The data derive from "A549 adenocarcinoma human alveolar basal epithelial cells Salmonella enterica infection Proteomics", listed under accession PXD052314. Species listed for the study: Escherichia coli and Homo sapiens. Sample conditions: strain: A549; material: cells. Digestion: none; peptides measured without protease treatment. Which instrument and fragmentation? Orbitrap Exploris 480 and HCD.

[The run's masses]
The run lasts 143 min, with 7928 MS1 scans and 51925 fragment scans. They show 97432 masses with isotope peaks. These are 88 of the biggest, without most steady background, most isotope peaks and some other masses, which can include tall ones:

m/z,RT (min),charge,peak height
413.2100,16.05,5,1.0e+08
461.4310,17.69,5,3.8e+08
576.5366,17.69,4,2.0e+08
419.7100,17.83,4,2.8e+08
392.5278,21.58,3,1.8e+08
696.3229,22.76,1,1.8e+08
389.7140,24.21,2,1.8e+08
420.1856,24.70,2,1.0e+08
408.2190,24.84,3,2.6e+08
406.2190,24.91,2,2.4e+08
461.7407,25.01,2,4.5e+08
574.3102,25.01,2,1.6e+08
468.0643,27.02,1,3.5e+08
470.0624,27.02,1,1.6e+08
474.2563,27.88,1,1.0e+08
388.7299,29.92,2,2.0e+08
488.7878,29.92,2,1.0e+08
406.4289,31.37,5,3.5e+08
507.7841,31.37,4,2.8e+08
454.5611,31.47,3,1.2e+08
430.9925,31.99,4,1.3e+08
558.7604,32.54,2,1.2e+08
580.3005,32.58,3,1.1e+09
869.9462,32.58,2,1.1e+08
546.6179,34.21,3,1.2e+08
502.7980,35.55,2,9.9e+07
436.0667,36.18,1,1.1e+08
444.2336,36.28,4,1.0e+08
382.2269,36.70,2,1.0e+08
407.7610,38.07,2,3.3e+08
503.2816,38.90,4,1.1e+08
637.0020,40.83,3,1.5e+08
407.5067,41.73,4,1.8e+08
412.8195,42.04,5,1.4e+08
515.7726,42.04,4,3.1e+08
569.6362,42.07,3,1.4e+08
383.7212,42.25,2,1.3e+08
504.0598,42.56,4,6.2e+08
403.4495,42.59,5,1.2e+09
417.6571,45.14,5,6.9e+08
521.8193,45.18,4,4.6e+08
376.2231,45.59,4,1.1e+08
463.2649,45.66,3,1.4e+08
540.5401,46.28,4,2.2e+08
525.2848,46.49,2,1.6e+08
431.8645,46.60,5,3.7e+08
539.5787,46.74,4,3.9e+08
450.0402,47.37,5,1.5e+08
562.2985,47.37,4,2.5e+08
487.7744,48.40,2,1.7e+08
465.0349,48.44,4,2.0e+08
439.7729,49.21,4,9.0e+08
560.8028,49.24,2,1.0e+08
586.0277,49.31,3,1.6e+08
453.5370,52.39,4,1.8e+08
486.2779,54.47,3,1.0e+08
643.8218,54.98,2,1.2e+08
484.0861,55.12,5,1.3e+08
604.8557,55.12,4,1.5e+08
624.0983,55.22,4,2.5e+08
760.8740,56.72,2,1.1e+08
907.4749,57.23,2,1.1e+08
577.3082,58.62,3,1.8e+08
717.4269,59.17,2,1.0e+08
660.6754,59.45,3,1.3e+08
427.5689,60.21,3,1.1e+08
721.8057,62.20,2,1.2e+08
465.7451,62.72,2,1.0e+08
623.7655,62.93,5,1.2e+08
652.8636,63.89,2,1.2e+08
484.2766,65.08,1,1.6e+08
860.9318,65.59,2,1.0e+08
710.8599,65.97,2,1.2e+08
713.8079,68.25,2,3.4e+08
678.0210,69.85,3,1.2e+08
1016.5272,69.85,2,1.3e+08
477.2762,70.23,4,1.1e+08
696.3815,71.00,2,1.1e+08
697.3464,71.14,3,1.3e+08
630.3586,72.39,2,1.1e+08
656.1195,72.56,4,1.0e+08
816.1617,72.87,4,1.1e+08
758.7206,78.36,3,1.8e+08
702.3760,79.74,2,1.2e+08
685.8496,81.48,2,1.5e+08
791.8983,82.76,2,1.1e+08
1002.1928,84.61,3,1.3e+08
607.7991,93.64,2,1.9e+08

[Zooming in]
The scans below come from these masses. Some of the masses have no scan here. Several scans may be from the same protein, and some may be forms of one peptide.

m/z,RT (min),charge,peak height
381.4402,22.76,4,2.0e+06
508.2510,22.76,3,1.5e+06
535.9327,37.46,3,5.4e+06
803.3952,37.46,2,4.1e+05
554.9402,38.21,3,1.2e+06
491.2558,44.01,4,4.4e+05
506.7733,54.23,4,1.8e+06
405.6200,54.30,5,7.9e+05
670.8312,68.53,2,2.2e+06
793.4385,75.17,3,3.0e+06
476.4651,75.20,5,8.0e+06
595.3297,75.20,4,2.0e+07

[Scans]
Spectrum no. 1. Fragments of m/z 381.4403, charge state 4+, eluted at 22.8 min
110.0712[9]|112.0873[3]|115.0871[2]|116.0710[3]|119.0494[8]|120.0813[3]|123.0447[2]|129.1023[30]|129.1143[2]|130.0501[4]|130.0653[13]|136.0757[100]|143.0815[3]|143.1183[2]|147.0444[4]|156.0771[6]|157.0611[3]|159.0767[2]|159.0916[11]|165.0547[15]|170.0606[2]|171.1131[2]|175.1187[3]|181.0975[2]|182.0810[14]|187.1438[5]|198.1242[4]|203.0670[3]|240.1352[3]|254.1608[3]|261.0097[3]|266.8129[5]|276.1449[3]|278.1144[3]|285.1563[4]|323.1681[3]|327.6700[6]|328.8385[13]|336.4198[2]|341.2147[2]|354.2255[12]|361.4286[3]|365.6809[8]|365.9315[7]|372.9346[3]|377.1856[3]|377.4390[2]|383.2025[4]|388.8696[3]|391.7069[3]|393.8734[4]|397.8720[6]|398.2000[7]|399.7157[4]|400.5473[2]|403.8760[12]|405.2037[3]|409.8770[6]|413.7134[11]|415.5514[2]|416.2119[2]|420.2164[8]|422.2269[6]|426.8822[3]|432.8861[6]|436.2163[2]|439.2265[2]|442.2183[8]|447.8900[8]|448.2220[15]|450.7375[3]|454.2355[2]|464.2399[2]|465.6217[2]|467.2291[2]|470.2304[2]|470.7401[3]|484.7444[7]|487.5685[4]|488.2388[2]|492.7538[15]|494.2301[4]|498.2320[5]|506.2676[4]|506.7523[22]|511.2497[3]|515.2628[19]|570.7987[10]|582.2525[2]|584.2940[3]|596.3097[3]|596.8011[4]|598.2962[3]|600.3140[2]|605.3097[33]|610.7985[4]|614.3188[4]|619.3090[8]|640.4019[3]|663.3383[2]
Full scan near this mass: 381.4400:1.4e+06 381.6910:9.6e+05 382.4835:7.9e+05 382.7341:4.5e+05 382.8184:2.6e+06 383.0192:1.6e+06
Putative peptide: PREDRATWKSNY (0.99)
From: Large ribosomal subunit protein uL10 (RPLP0, P05388) (or a close relative)
Assigned peaks:
112.0873 R-NH3 immonium
129.1143 R immonium
136.0757 Y immonium
159.0916 W immonium
182.0810 y(1)
254.1608 b(2)
276.1449 b(7) 3+
278.1144 y(2)-H2O
327.6700 b(5) 2+
377.1856 prec-NH3 4+
377.4390 prec-NH3 4+ 13C
383.2025 b(3)
405.2037 b(7)-NH3 2+
409.8770 b(10) 3+
413.7134 b(7) 2+
447.8900 b(11) 3+
494.2301 y(4)-NH3
498.2320 b(4)
506.7523 b(8) 2+
511.2497 y(4)
570.7987 b(9) 2+
605.3097 b(10)-H2O 2+
614.3188 b(10) 2+

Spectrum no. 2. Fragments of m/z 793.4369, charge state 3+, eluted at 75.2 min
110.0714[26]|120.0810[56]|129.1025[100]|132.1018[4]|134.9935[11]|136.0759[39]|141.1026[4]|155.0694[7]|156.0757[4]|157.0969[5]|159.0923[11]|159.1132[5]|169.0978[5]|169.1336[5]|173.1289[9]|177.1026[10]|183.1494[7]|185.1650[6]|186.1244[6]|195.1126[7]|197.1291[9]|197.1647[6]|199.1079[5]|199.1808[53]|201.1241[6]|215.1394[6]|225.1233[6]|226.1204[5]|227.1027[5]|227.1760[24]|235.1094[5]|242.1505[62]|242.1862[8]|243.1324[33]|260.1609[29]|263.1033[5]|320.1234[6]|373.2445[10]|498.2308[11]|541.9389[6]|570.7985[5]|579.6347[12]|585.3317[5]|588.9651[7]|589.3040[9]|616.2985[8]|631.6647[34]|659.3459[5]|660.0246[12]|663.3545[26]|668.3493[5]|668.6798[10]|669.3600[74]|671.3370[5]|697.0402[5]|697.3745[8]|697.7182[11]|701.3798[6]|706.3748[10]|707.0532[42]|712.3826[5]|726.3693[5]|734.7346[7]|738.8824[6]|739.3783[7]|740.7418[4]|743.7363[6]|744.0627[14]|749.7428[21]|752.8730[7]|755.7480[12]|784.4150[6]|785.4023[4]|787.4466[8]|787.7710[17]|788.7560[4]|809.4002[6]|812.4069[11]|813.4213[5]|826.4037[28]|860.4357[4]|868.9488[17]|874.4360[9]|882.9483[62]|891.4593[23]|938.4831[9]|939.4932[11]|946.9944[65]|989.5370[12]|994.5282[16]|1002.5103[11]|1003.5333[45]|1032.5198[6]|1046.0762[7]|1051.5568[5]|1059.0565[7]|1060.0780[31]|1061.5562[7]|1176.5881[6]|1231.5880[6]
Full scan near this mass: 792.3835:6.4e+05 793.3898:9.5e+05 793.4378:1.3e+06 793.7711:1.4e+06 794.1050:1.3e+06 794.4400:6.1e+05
Putative peptide: PREDRATWKSNYFLKIIQL (0.99)
From: Large ribosomal subunit protein uL10 (RPLP0, P05388) (or a close relative)
Assigned peaks:
120.0810 F immonium
132.1018 y(1)
136.0759 Y immonium
159.0923 W immonium
242.1505 y(2)-H2O
243.1324 y(2)-NH3
260.1609 y(2)
373.2445 y(3)
498.2308 b(4)
570.7985 b(9) 2+
671.3370 b(11) 2+
752.8730 b(12) 2+
874.4360 b(14)-NH3 2+
882.9483 b(14) 2+
938.4831 b(15)-NH3 2+
946.9944 b(15) 2+
994.5282 b(16)-H2O 2+
1003.5333 b(16) 2+
1051.5568 b(17)-NH3 2+
1060.0780 b(17) 2+

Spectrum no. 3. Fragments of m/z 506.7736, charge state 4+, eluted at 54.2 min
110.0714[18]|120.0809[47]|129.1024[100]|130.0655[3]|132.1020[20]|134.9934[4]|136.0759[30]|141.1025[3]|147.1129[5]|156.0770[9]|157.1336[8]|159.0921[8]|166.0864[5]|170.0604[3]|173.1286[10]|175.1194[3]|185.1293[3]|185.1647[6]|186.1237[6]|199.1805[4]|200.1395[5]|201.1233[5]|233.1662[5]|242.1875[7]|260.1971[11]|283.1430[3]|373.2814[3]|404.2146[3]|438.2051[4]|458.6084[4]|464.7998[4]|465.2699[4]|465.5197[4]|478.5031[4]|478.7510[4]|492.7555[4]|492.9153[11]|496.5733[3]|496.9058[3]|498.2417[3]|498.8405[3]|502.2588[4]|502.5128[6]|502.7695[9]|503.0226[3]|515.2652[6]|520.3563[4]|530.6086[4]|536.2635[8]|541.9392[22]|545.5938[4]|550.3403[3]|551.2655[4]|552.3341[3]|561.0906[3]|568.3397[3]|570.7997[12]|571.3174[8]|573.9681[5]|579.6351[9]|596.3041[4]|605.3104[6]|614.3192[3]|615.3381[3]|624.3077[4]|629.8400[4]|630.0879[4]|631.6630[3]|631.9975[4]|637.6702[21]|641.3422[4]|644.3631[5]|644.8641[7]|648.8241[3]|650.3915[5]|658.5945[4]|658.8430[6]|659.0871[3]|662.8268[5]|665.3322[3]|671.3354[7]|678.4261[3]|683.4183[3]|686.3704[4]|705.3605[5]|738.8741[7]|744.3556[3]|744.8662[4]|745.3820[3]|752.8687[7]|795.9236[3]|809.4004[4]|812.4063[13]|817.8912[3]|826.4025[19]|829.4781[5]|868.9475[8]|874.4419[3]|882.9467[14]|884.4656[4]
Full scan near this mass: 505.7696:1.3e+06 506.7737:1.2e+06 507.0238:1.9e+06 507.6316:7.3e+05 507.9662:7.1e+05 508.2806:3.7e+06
Against scan 2, this peptide measures about 354.22 Da lighter. The peaks in common include scan 2's b(9) 2+, b(11) 2+, b(12) 2+, b(14) 2+ and y(1).
Putative peptide: PREDRATWKSNYFLKI (0.99)
From: Large ribosomal subunit protein uL10 (RPLP0, P05388) (or a close relative)
Assigned peaks:
120.0809 F immonium
132.1020 y(1)
136.0759 Y immonium
159.0921 W immonium
242.1875 y(2)-H2O
260.1971 y(2)
373.2814 y(3)
498.2417 b(8)-NH3 2+
502.5128 prec-NH3 4+
520.3563 y(4)
551.2655 b(13) 3+
570.7997 b(9) 2+
605.3104 b(10)-H2O 2+
614.3192 b(10) 2+
631.6630 b(15) 3+
631.9975 b(15) 3+ 13C
662.8268 b(11)-NH3 2+
671.3354 b(11) 2+
683.4183 y(5)
744.3556 b(12)-NH3 2+
752.8687 b(12) 2+
809.4004 b(7)-NH3
817.8912 b(13)-NH3 2+
874.4419 b(14)-NH3 2+
882.9467 b(14) 2+

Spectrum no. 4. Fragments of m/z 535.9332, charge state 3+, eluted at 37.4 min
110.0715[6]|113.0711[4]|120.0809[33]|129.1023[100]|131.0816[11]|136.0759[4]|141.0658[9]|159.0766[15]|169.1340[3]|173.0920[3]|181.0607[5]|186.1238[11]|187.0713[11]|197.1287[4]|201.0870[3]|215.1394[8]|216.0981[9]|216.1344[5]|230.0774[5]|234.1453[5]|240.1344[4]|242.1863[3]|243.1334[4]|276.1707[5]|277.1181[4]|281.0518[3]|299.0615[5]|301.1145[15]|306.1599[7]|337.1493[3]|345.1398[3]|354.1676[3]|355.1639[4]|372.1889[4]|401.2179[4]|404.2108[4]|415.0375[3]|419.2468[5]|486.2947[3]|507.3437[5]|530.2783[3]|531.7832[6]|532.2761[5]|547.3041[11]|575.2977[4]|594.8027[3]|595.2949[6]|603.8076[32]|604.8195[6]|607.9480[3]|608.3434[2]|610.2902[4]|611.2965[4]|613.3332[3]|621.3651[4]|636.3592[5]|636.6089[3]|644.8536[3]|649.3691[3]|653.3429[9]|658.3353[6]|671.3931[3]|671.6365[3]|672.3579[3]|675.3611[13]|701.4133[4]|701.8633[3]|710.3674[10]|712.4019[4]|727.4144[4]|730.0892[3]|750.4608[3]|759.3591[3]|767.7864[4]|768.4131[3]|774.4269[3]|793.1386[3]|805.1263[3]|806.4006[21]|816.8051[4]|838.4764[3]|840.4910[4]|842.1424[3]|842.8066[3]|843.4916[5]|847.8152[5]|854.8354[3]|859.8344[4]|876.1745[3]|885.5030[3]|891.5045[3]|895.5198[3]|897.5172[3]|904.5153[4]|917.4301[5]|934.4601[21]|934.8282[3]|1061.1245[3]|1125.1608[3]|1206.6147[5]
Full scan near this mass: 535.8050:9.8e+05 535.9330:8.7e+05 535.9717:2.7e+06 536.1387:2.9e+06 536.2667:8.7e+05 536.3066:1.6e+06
Putative peptide: ADNVGSKQMQQIRM (0.99)
From: Large ribosomal subunit protein uL10 (RPLP0, P05388) (or a close relative)
Assigned peaks:
159.0766 a(2)
187.0713 b(2)
301.1145 b(3)
306.1599 y(2)
401.2179 internal GSKQ
419.2468 y(3)
530.2783 y(4)-NH3
531.7832 y(8) 2+
547.3041 y(4)
575.2977 y(9) 2+
594.8027 y(10)-H2O 2+
595.2949 y(10)-NH3 2+
603.8076 y(10) 2+
653.3429 y(11) 2+
658.3353 y(5)-NH3
675.3611 y(5)
710.3674 y(12) 2+
759.3591 y(13)-NH3 2+
806.4006 y(6)
917.4301 y(7)-NH3
934.4601 y(7)
1206.6147 y(10)

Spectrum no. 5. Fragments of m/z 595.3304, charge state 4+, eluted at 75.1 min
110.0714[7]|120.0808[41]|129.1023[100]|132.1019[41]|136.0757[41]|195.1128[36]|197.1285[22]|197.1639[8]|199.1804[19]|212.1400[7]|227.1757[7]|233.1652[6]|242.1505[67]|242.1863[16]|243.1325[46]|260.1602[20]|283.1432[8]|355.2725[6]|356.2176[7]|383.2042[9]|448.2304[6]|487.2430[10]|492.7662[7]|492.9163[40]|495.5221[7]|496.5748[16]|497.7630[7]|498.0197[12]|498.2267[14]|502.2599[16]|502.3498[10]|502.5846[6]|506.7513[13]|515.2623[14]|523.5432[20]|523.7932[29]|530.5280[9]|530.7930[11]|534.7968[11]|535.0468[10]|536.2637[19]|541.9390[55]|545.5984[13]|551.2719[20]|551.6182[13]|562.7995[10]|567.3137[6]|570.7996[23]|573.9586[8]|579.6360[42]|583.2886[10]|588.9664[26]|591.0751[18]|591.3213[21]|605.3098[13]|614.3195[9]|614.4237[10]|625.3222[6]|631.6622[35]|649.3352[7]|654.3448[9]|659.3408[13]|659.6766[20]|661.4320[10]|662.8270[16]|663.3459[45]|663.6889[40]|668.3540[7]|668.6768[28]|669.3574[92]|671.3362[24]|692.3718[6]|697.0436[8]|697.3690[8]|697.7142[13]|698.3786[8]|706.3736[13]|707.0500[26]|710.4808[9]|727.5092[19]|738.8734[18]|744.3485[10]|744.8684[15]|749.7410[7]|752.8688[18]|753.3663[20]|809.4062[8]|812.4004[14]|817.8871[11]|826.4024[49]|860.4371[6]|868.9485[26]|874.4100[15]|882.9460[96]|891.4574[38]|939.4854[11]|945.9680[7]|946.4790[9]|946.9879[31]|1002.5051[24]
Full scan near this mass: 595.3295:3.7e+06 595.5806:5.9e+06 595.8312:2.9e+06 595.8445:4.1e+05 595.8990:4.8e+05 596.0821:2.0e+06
The same neutral mass as scan 2, in a different charge state and at about the same time. Recurring here: that scan's b(4), b(9) 2+, b(11) 2+, b(12) 2+, b(14) 2+, b(15) 2+, y(1) and y(2).
Putative peptide: PREDRATWKSNYFLKIIQL (0.99)
From: Large ribosomal subunit protein uL10 (RPLP0, P05388) (or a close relative)
Assigned peaks:
120.0808 F immonium
132.1019 y(1)
136.0757 Y immonium
199.1804 internal II-CO
227.1757 internal II
242.1505 y(2)-H2O
242.1863 internal LK
243.1325 y(2)-NH3
260.1602 y(2)
355.2725 internal LKI
356.2176 y(3)-NH3
383.2042 b(3)
498.2267 b(4)
506.7513 b(8) 2+
551.2719 b(13) 3+
570.7996 b(9) 2+
588.9664 b(14) 3+
591.0751 prec-NH3 4+
591.3213 prec-NH3 4+ 13C
605.3098 b(10)-H2O 2+
614.3195 b(10) 2+
614.4237 y(5)
631.6622 b(15) 3+
662.8270 b(11)-NH3 2+
669.3574 b(16) 3+
671.3362 b(11) 2+
707.0500 b(17) 3+
710.4808 y(6)-NH3
727.5092 y(6)
744.3485 b(12)-NH3 2+
749.7410 b(18) 3+
752.8688 b(12) 2+
753.3663 b(12) 2+ 13C
817.8871 b(13)-NH3 2+
882.9460 b(14) 2+
946.9879 b(15) 2+

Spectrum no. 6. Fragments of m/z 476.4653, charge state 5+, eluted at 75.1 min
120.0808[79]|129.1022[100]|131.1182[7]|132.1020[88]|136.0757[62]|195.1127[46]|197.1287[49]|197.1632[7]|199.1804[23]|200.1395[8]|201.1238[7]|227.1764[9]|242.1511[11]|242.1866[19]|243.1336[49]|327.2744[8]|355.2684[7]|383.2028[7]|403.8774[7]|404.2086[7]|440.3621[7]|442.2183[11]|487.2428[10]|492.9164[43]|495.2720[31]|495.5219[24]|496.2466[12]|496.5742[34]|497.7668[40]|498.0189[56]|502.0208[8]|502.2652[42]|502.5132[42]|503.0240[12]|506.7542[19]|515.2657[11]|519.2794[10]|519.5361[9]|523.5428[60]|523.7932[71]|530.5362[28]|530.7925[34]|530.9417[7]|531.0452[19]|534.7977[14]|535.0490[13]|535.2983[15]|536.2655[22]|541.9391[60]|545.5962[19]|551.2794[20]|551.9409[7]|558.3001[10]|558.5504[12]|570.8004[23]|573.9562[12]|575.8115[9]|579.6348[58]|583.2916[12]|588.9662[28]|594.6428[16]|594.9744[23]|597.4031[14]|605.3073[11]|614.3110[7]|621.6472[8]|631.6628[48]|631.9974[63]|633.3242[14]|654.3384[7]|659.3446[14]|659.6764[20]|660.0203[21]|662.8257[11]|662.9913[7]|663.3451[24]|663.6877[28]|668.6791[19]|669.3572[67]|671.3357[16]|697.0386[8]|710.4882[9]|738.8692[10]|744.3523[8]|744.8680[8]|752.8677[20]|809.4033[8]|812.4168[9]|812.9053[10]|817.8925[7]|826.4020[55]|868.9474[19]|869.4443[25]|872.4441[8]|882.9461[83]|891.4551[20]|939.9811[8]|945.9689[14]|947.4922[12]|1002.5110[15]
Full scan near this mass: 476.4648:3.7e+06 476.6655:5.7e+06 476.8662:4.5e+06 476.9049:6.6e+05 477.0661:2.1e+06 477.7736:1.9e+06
The same neutral mass as scan 2, in a different charge state and at about the same time. Recurring here: scan 2's b(9) 2+, b(11) 2+, b(12) 2+, b(14) 2+ and y(1).
Putative peptide: PREDRATWKSNYFLKIIQL (0.99)
From: Large ribosomal subunit protein uL10 (RPLP0, P05388) (or a close relative)
Assigned peaks:
120.0808 F immonium
132.1020 y(1)
136.0757 Y immonium
242.1511 y(2)-H2O
243.1336 y(2)-NH3
355.2684 internal LKI
383.2028 b(3)
506.7542 b(8) 2+
570.8004 b(9) 2+
588.9662 b(14) 3+
597.4031 y(5)-NH3
605.3073 b(10)-H2O 2+
614.3110 b(10) 2+
631.6628 b(15) 3+
631.9974 b(15) 3+ 13C
654.3384 b(5)
662.8257 b(11)-NH3 2+
669.3572 b(16) 3+
671.3357 b(11) 2+
710.4882 y(6)-NH3
744.3523 b(12)-NH3 2+
752.8677 b(12) 2+
817.8925 b(13)-NH3 2+
882.9461 b(14) 2+

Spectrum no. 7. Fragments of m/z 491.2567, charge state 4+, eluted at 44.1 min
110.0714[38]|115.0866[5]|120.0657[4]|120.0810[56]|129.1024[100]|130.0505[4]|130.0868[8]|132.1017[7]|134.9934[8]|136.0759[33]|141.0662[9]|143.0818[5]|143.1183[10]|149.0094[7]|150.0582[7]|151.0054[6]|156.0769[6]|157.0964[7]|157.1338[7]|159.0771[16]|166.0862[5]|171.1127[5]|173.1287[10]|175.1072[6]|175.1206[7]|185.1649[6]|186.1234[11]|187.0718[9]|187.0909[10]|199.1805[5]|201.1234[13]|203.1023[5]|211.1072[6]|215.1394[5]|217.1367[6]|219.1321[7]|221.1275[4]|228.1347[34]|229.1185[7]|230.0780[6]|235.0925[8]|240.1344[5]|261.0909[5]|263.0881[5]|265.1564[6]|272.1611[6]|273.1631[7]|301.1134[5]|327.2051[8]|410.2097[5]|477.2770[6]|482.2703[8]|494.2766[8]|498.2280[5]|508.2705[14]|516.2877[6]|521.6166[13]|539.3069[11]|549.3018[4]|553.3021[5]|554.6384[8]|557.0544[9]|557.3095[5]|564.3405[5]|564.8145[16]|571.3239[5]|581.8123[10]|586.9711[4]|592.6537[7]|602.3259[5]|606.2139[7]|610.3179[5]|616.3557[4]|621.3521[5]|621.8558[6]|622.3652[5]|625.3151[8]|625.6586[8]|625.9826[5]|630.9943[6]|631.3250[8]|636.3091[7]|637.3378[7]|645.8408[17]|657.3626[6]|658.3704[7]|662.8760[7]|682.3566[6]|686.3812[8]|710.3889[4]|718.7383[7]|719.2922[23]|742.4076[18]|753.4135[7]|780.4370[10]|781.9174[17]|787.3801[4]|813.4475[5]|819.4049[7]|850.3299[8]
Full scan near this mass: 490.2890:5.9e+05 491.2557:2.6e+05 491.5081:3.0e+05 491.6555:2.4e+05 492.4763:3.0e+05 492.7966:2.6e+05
Relative to scan 4, this peptide measures about 356.22 Da heavier. Recurring here: scan 4's b(2) and b(3). Moved by the same mass, divided by the ion's charge: scan 4's y(9) 2+ to 753.4135 (y(12) 2+ here), y(10) 2+ to 781.9174 (y(13) 2+ here).
Putative peptide: ADNVGSKQMQQIRMSLR (0.90)
From: Large ribosomal subunit protein uL10 (RPLP0, P05388) (or a close relative)
Assigned peaks:
159.0771 a(2)
175.1206 y(1)
187.0718 b(2)
301.1134 b(3)
516.2877 y(8) 2+
521.6166 y(13) 3+
554.6384 y(14) 3+
581.8123 y(9) 2+
592.6537 y(15) 3+
630.9943 y(16) 3+
631.3250 y(16) 3+ 13C
637.3378 y(10)-NH3 2+
645.8408 y(10) 2+
753.4135 y(12) 2+
781.9174 y(13) 2+

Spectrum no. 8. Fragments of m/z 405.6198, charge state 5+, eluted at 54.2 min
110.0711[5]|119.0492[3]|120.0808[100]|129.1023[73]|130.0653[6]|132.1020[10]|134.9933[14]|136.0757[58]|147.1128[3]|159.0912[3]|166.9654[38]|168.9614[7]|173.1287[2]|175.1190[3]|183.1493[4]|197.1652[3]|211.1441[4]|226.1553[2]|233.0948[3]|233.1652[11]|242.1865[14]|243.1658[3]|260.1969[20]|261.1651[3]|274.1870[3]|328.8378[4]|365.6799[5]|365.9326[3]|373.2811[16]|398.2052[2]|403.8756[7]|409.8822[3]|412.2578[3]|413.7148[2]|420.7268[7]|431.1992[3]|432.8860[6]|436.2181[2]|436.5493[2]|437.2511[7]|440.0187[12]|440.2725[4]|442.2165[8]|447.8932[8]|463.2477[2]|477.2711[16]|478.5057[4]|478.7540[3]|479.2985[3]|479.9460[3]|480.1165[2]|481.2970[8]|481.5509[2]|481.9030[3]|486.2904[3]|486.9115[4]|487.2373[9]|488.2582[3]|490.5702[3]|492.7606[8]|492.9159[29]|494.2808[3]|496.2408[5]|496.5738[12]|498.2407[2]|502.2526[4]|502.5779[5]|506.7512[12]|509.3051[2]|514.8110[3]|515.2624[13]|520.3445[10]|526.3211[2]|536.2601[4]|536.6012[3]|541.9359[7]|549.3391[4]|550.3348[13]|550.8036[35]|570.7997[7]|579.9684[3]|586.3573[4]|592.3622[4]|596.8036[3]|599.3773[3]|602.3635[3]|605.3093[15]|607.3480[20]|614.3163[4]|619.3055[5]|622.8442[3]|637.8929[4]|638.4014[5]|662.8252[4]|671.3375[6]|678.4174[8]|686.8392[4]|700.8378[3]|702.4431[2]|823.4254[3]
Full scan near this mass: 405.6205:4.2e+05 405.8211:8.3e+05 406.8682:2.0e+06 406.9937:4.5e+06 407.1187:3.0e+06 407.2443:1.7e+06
The same neutral mass as scan 3, at another charge and at about the same time. The peaks in common include scan 3's b(9) 2+, b(10) 2+, b(11) 2+, y(1), y(2), y(3) and y(4).
Putative peptide: PREDRATWKSNYFLKI (0.99)
From: Large ribosomal subunit protein uL10 (RPLP0, P05388) (or a close relative)
Assigned peaks:
120.0808 F immonium
132.1020 y(1)
136.0757 Y immonium
159.0912 W immonium
242.1865 y(2)-H2O
260.1969 y(2)
373.2811 y(3)
409.8822 b(10) 3+
413.7148 b(7) 2+
447.8932 b(11) 3+
498.2407 b(8)-NH3 2+
502.2526 b(12) 3+
506.7512 b(8) 2+
520.3445 y(4)
570.7997 b(9) 2+
605.3093 b(10)-H2O 2+
614.3163 b(10) 2+
662.8252 b(11)-NH3 2+
671.3375 b(11) 2+

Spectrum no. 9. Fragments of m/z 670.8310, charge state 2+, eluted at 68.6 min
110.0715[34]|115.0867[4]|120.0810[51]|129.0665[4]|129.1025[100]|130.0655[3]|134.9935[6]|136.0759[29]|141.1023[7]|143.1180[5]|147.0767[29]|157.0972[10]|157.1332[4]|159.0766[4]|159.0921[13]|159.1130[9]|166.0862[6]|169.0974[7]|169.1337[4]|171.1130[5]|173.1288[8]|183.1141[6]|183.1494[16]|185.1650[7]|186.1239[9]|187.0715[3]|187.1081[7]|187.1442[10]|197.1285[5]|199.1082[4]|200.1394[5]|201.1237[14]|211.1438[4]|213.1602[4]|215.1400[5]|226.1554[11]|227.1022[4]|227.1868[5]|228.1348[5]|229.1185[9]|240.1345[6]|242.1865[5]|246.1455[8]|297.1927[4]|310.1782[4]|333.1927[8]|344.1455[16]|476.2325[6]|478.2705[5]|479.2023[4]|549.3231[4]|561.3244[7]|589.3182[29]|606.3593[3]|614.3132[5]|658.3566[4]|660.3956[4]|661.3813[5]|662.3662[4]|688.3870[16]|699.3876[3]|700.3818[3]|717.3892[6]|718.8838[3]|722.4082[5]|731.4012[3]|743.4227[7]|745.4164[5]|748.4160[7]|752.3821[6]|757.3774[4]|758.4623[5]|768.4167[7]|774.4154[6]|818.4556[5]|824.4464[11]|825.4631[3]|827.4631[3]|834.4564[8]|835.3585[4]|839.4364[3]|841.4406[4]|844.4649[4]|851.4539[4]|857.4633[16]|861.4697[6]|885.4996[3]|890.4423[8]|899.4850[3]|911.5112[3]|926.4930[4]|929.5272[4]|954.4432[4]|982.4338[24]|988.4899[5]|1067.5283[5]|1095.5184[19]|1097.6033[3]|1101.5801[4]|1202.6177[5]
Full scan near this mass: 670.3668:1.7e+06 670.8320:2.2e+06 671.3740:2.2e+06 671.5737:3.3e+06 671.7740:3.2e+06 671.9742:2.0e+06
Putative peptide: LDDYPKCFIVGA (0.95)
From: Large ribosomal subunit protein uL10 (RPLP0, P05388) (or a close relative)
Assigned peaks:
120.0810 F immonium
129.0665 y(2)-H2O
136.0759 Y immonium
147.0767 y(2)
201.1237 a(2)
228.1348 y(3)-H2O
229.1185 b(2)
246.1455 y(3)
344.1455 b(3)
476.2325 internal PKCF
589.3182 internal PKCFI
688.3870 internal PKCFIV
834.4564 y(8)
835.3585 b(7)
954.4432 a(8)
982.4338 b(8)
1067.5283 a(9)
1095.5184 b(9)

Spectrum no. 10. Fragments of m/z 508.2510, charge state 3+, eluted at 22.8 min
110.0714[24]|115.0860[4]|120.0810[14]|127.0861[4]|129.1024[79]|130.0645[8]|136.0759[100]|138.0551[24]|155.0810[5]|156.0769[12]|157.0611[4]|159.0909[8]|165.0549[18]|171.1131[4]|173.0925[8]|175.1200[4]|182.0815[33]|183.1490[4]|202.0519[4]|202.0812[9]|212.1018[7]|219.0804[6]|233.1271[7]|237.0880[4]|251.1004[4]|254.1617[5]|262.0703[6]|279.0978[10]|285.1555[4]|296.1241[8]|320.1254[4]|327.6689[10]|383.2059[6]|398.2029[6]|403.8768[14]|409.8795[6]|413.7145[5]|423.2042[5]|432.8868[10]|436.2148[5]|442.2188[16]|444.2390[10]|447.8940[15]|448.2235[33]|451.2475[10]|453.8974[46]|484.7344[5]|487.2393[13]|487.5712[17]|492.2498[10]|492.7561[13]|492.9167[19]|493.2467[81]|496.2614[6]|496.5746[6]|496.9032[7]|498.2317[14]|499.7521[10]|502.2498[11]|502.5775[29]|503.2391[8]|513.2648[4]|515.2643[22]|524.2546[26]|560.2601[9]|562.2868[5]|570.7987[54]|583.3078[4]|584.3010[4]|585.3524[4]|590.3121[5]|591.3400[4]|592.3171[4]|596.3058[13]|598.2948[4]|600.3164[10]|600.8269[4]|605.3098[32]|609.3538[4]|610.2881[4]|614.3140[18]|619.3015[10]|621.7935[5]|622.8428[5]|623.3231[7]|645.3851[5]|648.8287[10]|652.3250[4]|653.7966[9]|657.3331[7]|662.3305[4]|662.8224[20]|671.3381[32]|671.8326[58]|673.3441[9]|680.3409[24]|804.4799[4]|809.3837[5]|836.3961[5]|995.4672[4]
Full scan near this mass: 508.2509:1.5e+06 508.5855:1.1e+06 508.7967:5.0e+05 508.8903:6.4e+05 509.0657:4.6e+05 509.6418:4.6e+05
The same neutral mass as scan 1, in a different charge state and at about the same time. Shared peaks include that scan's b(2), b(3), b(4), b(5) 2+, b(7) 2+, b(9) 2+, b(10) 2+ and y(1).
Putative peptide: PREDRATWKSNY (0.99)
From: Large ribosomal subunit protein uL10 (RPLP0, P05388) (or a close relative)
Assigned peaks:
136.0759 Y immonium
159.0909 W immonium
182.0815 y(1)
254.1617 b(2)
279.0978 y(2)-NH3
296.1241 y(2)
327.6689 b(5) 2+
383.2059 b(3)
413.7145 b(7) 2+
493.2467 y(4)-H2O
498.2317 b(4)
502.2498 prec-H2O 3+
502.5775 prec-NH3 3+
513.2648 y(8) 2+
562.2868 b(9)-NH3 2+
570.7987 b(9) 2+
605.3098 b(10)-H2O 2+
614.3140 b(10) 2+
662.3305 b(11)-H2O 2+
662.8224 b(11)-NH3 2+
671.3381 b(11) 2+
809.3837 b(7)-NH3
995.4672 b(8)-NH3

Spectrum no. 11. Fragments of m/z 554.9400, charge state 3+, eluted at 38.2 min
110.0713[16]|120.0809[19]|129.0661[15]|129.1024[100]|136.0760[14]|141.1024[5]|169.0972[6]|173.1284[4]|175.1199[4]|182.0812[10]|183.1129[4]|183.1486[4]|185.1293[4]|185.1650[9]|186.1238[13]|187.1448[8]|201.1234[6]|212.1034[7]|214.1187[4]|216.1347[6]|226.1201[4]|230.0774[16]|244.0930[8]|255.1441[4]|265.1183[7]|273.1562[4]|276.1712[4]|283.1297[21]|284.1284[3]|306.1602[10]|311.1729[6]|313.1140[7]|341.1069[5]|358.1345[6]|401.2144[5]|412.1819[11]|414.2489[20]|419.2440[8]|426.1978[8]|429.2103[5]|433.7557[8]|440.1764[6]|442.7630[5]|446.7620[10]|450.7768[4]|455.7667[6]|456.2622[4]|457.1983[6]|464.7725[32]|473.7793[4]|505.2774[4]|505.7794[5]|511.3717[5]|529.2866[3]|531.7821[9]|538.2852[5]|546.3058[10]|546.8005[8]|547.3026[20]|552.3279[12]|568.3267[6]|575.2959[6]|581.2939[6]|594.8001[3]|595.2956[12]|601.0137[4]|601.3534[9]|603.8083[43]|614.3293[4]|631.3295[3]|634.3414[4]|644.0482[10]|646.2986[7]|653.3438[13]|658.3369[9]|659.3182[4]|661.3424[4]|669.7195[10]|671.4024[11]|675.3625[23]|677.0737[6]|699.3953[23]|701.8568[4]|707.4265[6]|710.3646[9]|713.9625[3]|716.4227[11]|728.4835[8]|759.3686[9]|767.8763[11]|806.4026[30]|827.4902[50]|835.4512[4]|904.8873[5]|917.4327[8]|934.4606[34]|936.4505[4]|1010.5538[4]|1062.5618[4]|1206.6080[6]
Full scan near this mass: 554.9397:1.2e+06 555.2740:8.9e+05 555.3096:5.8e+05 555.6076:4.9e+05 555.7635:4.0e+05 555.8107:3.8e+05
Compared with scan 4, this peptide measures about 57.02 Da heavier. The peaks in common include that scan's y(6), y(7), y(8) 2+, y(9) 2+, y(10), y(10) 2+, y(11) 2+ and y(12) 2+. Shifted by that mass: that scan's b(2) to 244.0930 (b(3) here), b(3) to 358.1345 (b(4) here).
Putative peptide: GADNVGSKQMQQIRM (0.99)
From: Large ribosomal subunit protein uL10 (RPLP0, P05388) (or a close relative)
Assigned peaks:
129.0661 b(2)
244.0930 b(3)
255.1441 internal GSK-H2O
273.1562 internal GSK
306.1602 y(2)
341.1069 b(4)-NH3
358.1345 b(4)
401.2144 internal GSKQ
419.2440 y(3)
429.2103 b(9) 2+
440.1764 b(5)-NH3
531.7821 y(8) 2+
547.3026 y(4)
575.2959 y(9) 2+
594.8001 y(10)-H2O 2+
595.2956 y(10)-NH3 2+
603.8083 y(10) 2+
653.3438 y(11) 2+
658.3369 y(5)-NH3
675.3625 y(5)
701.8568 y(12)-NH3 2+
710.3646 y(12) 2+
759.3686 y(13)-NH3 2+
767.8763 y(13) 2+
806.4026 y(6)
917.4327 y(7)-NH3
934.4606 y(7)
1062.5618 y(8)
1206.6080 y(10)

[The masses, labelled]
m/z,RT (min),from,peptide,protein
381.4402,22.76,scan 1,PREDRATWKSNY,RPLP0 (or a close relative)
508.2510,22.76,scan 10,PREDRATWKSNY,RPLP0 (or a close relative)
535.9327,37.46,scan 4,ADNVGSKQMQQIRM,RPLP0 (or a close relative)
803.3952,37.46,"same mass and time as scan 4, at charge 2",ADNVGSKQMQQIRM,RPLP0 (or a close relative)
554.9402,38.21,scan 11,GADNVGSKQMQQIRM,RPLP0 (or a close relative)
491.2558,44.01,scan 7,ADNVGSKQMQQIRMSLR,RPLP0 (or a close relative)
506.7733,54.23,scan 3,PREDRATWKSNYFLKI,RPLP0 (or a close relative)
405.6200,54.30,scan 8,PREDRATWKSNYFLKI,RPLP0 (or a close relative)
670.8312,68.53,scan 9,LDDYPKCFIVGA,RPLP0 (or a close relative)
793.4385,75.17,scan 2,PREDRATWKSNYFLKIIQL,RPLP0 (or a close relative)
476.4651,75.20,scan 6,PREDRATWKSNYFLKIIQL,RPLP0 (or a close relative)
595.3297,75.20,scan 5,PREDRATWKSNYFLKIIQL,RPLP0 (or a close relative)

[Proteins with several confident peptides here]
- Scans 1, 2, 3, 4, 5, 6, 7, 8, 9, 10 and 11: 7 peptides of Large ribosomal subunit protein uL10 (RPLP0, P05388). These scans cover residues 2-48 of its 317 residues. Each could also come from a close relative.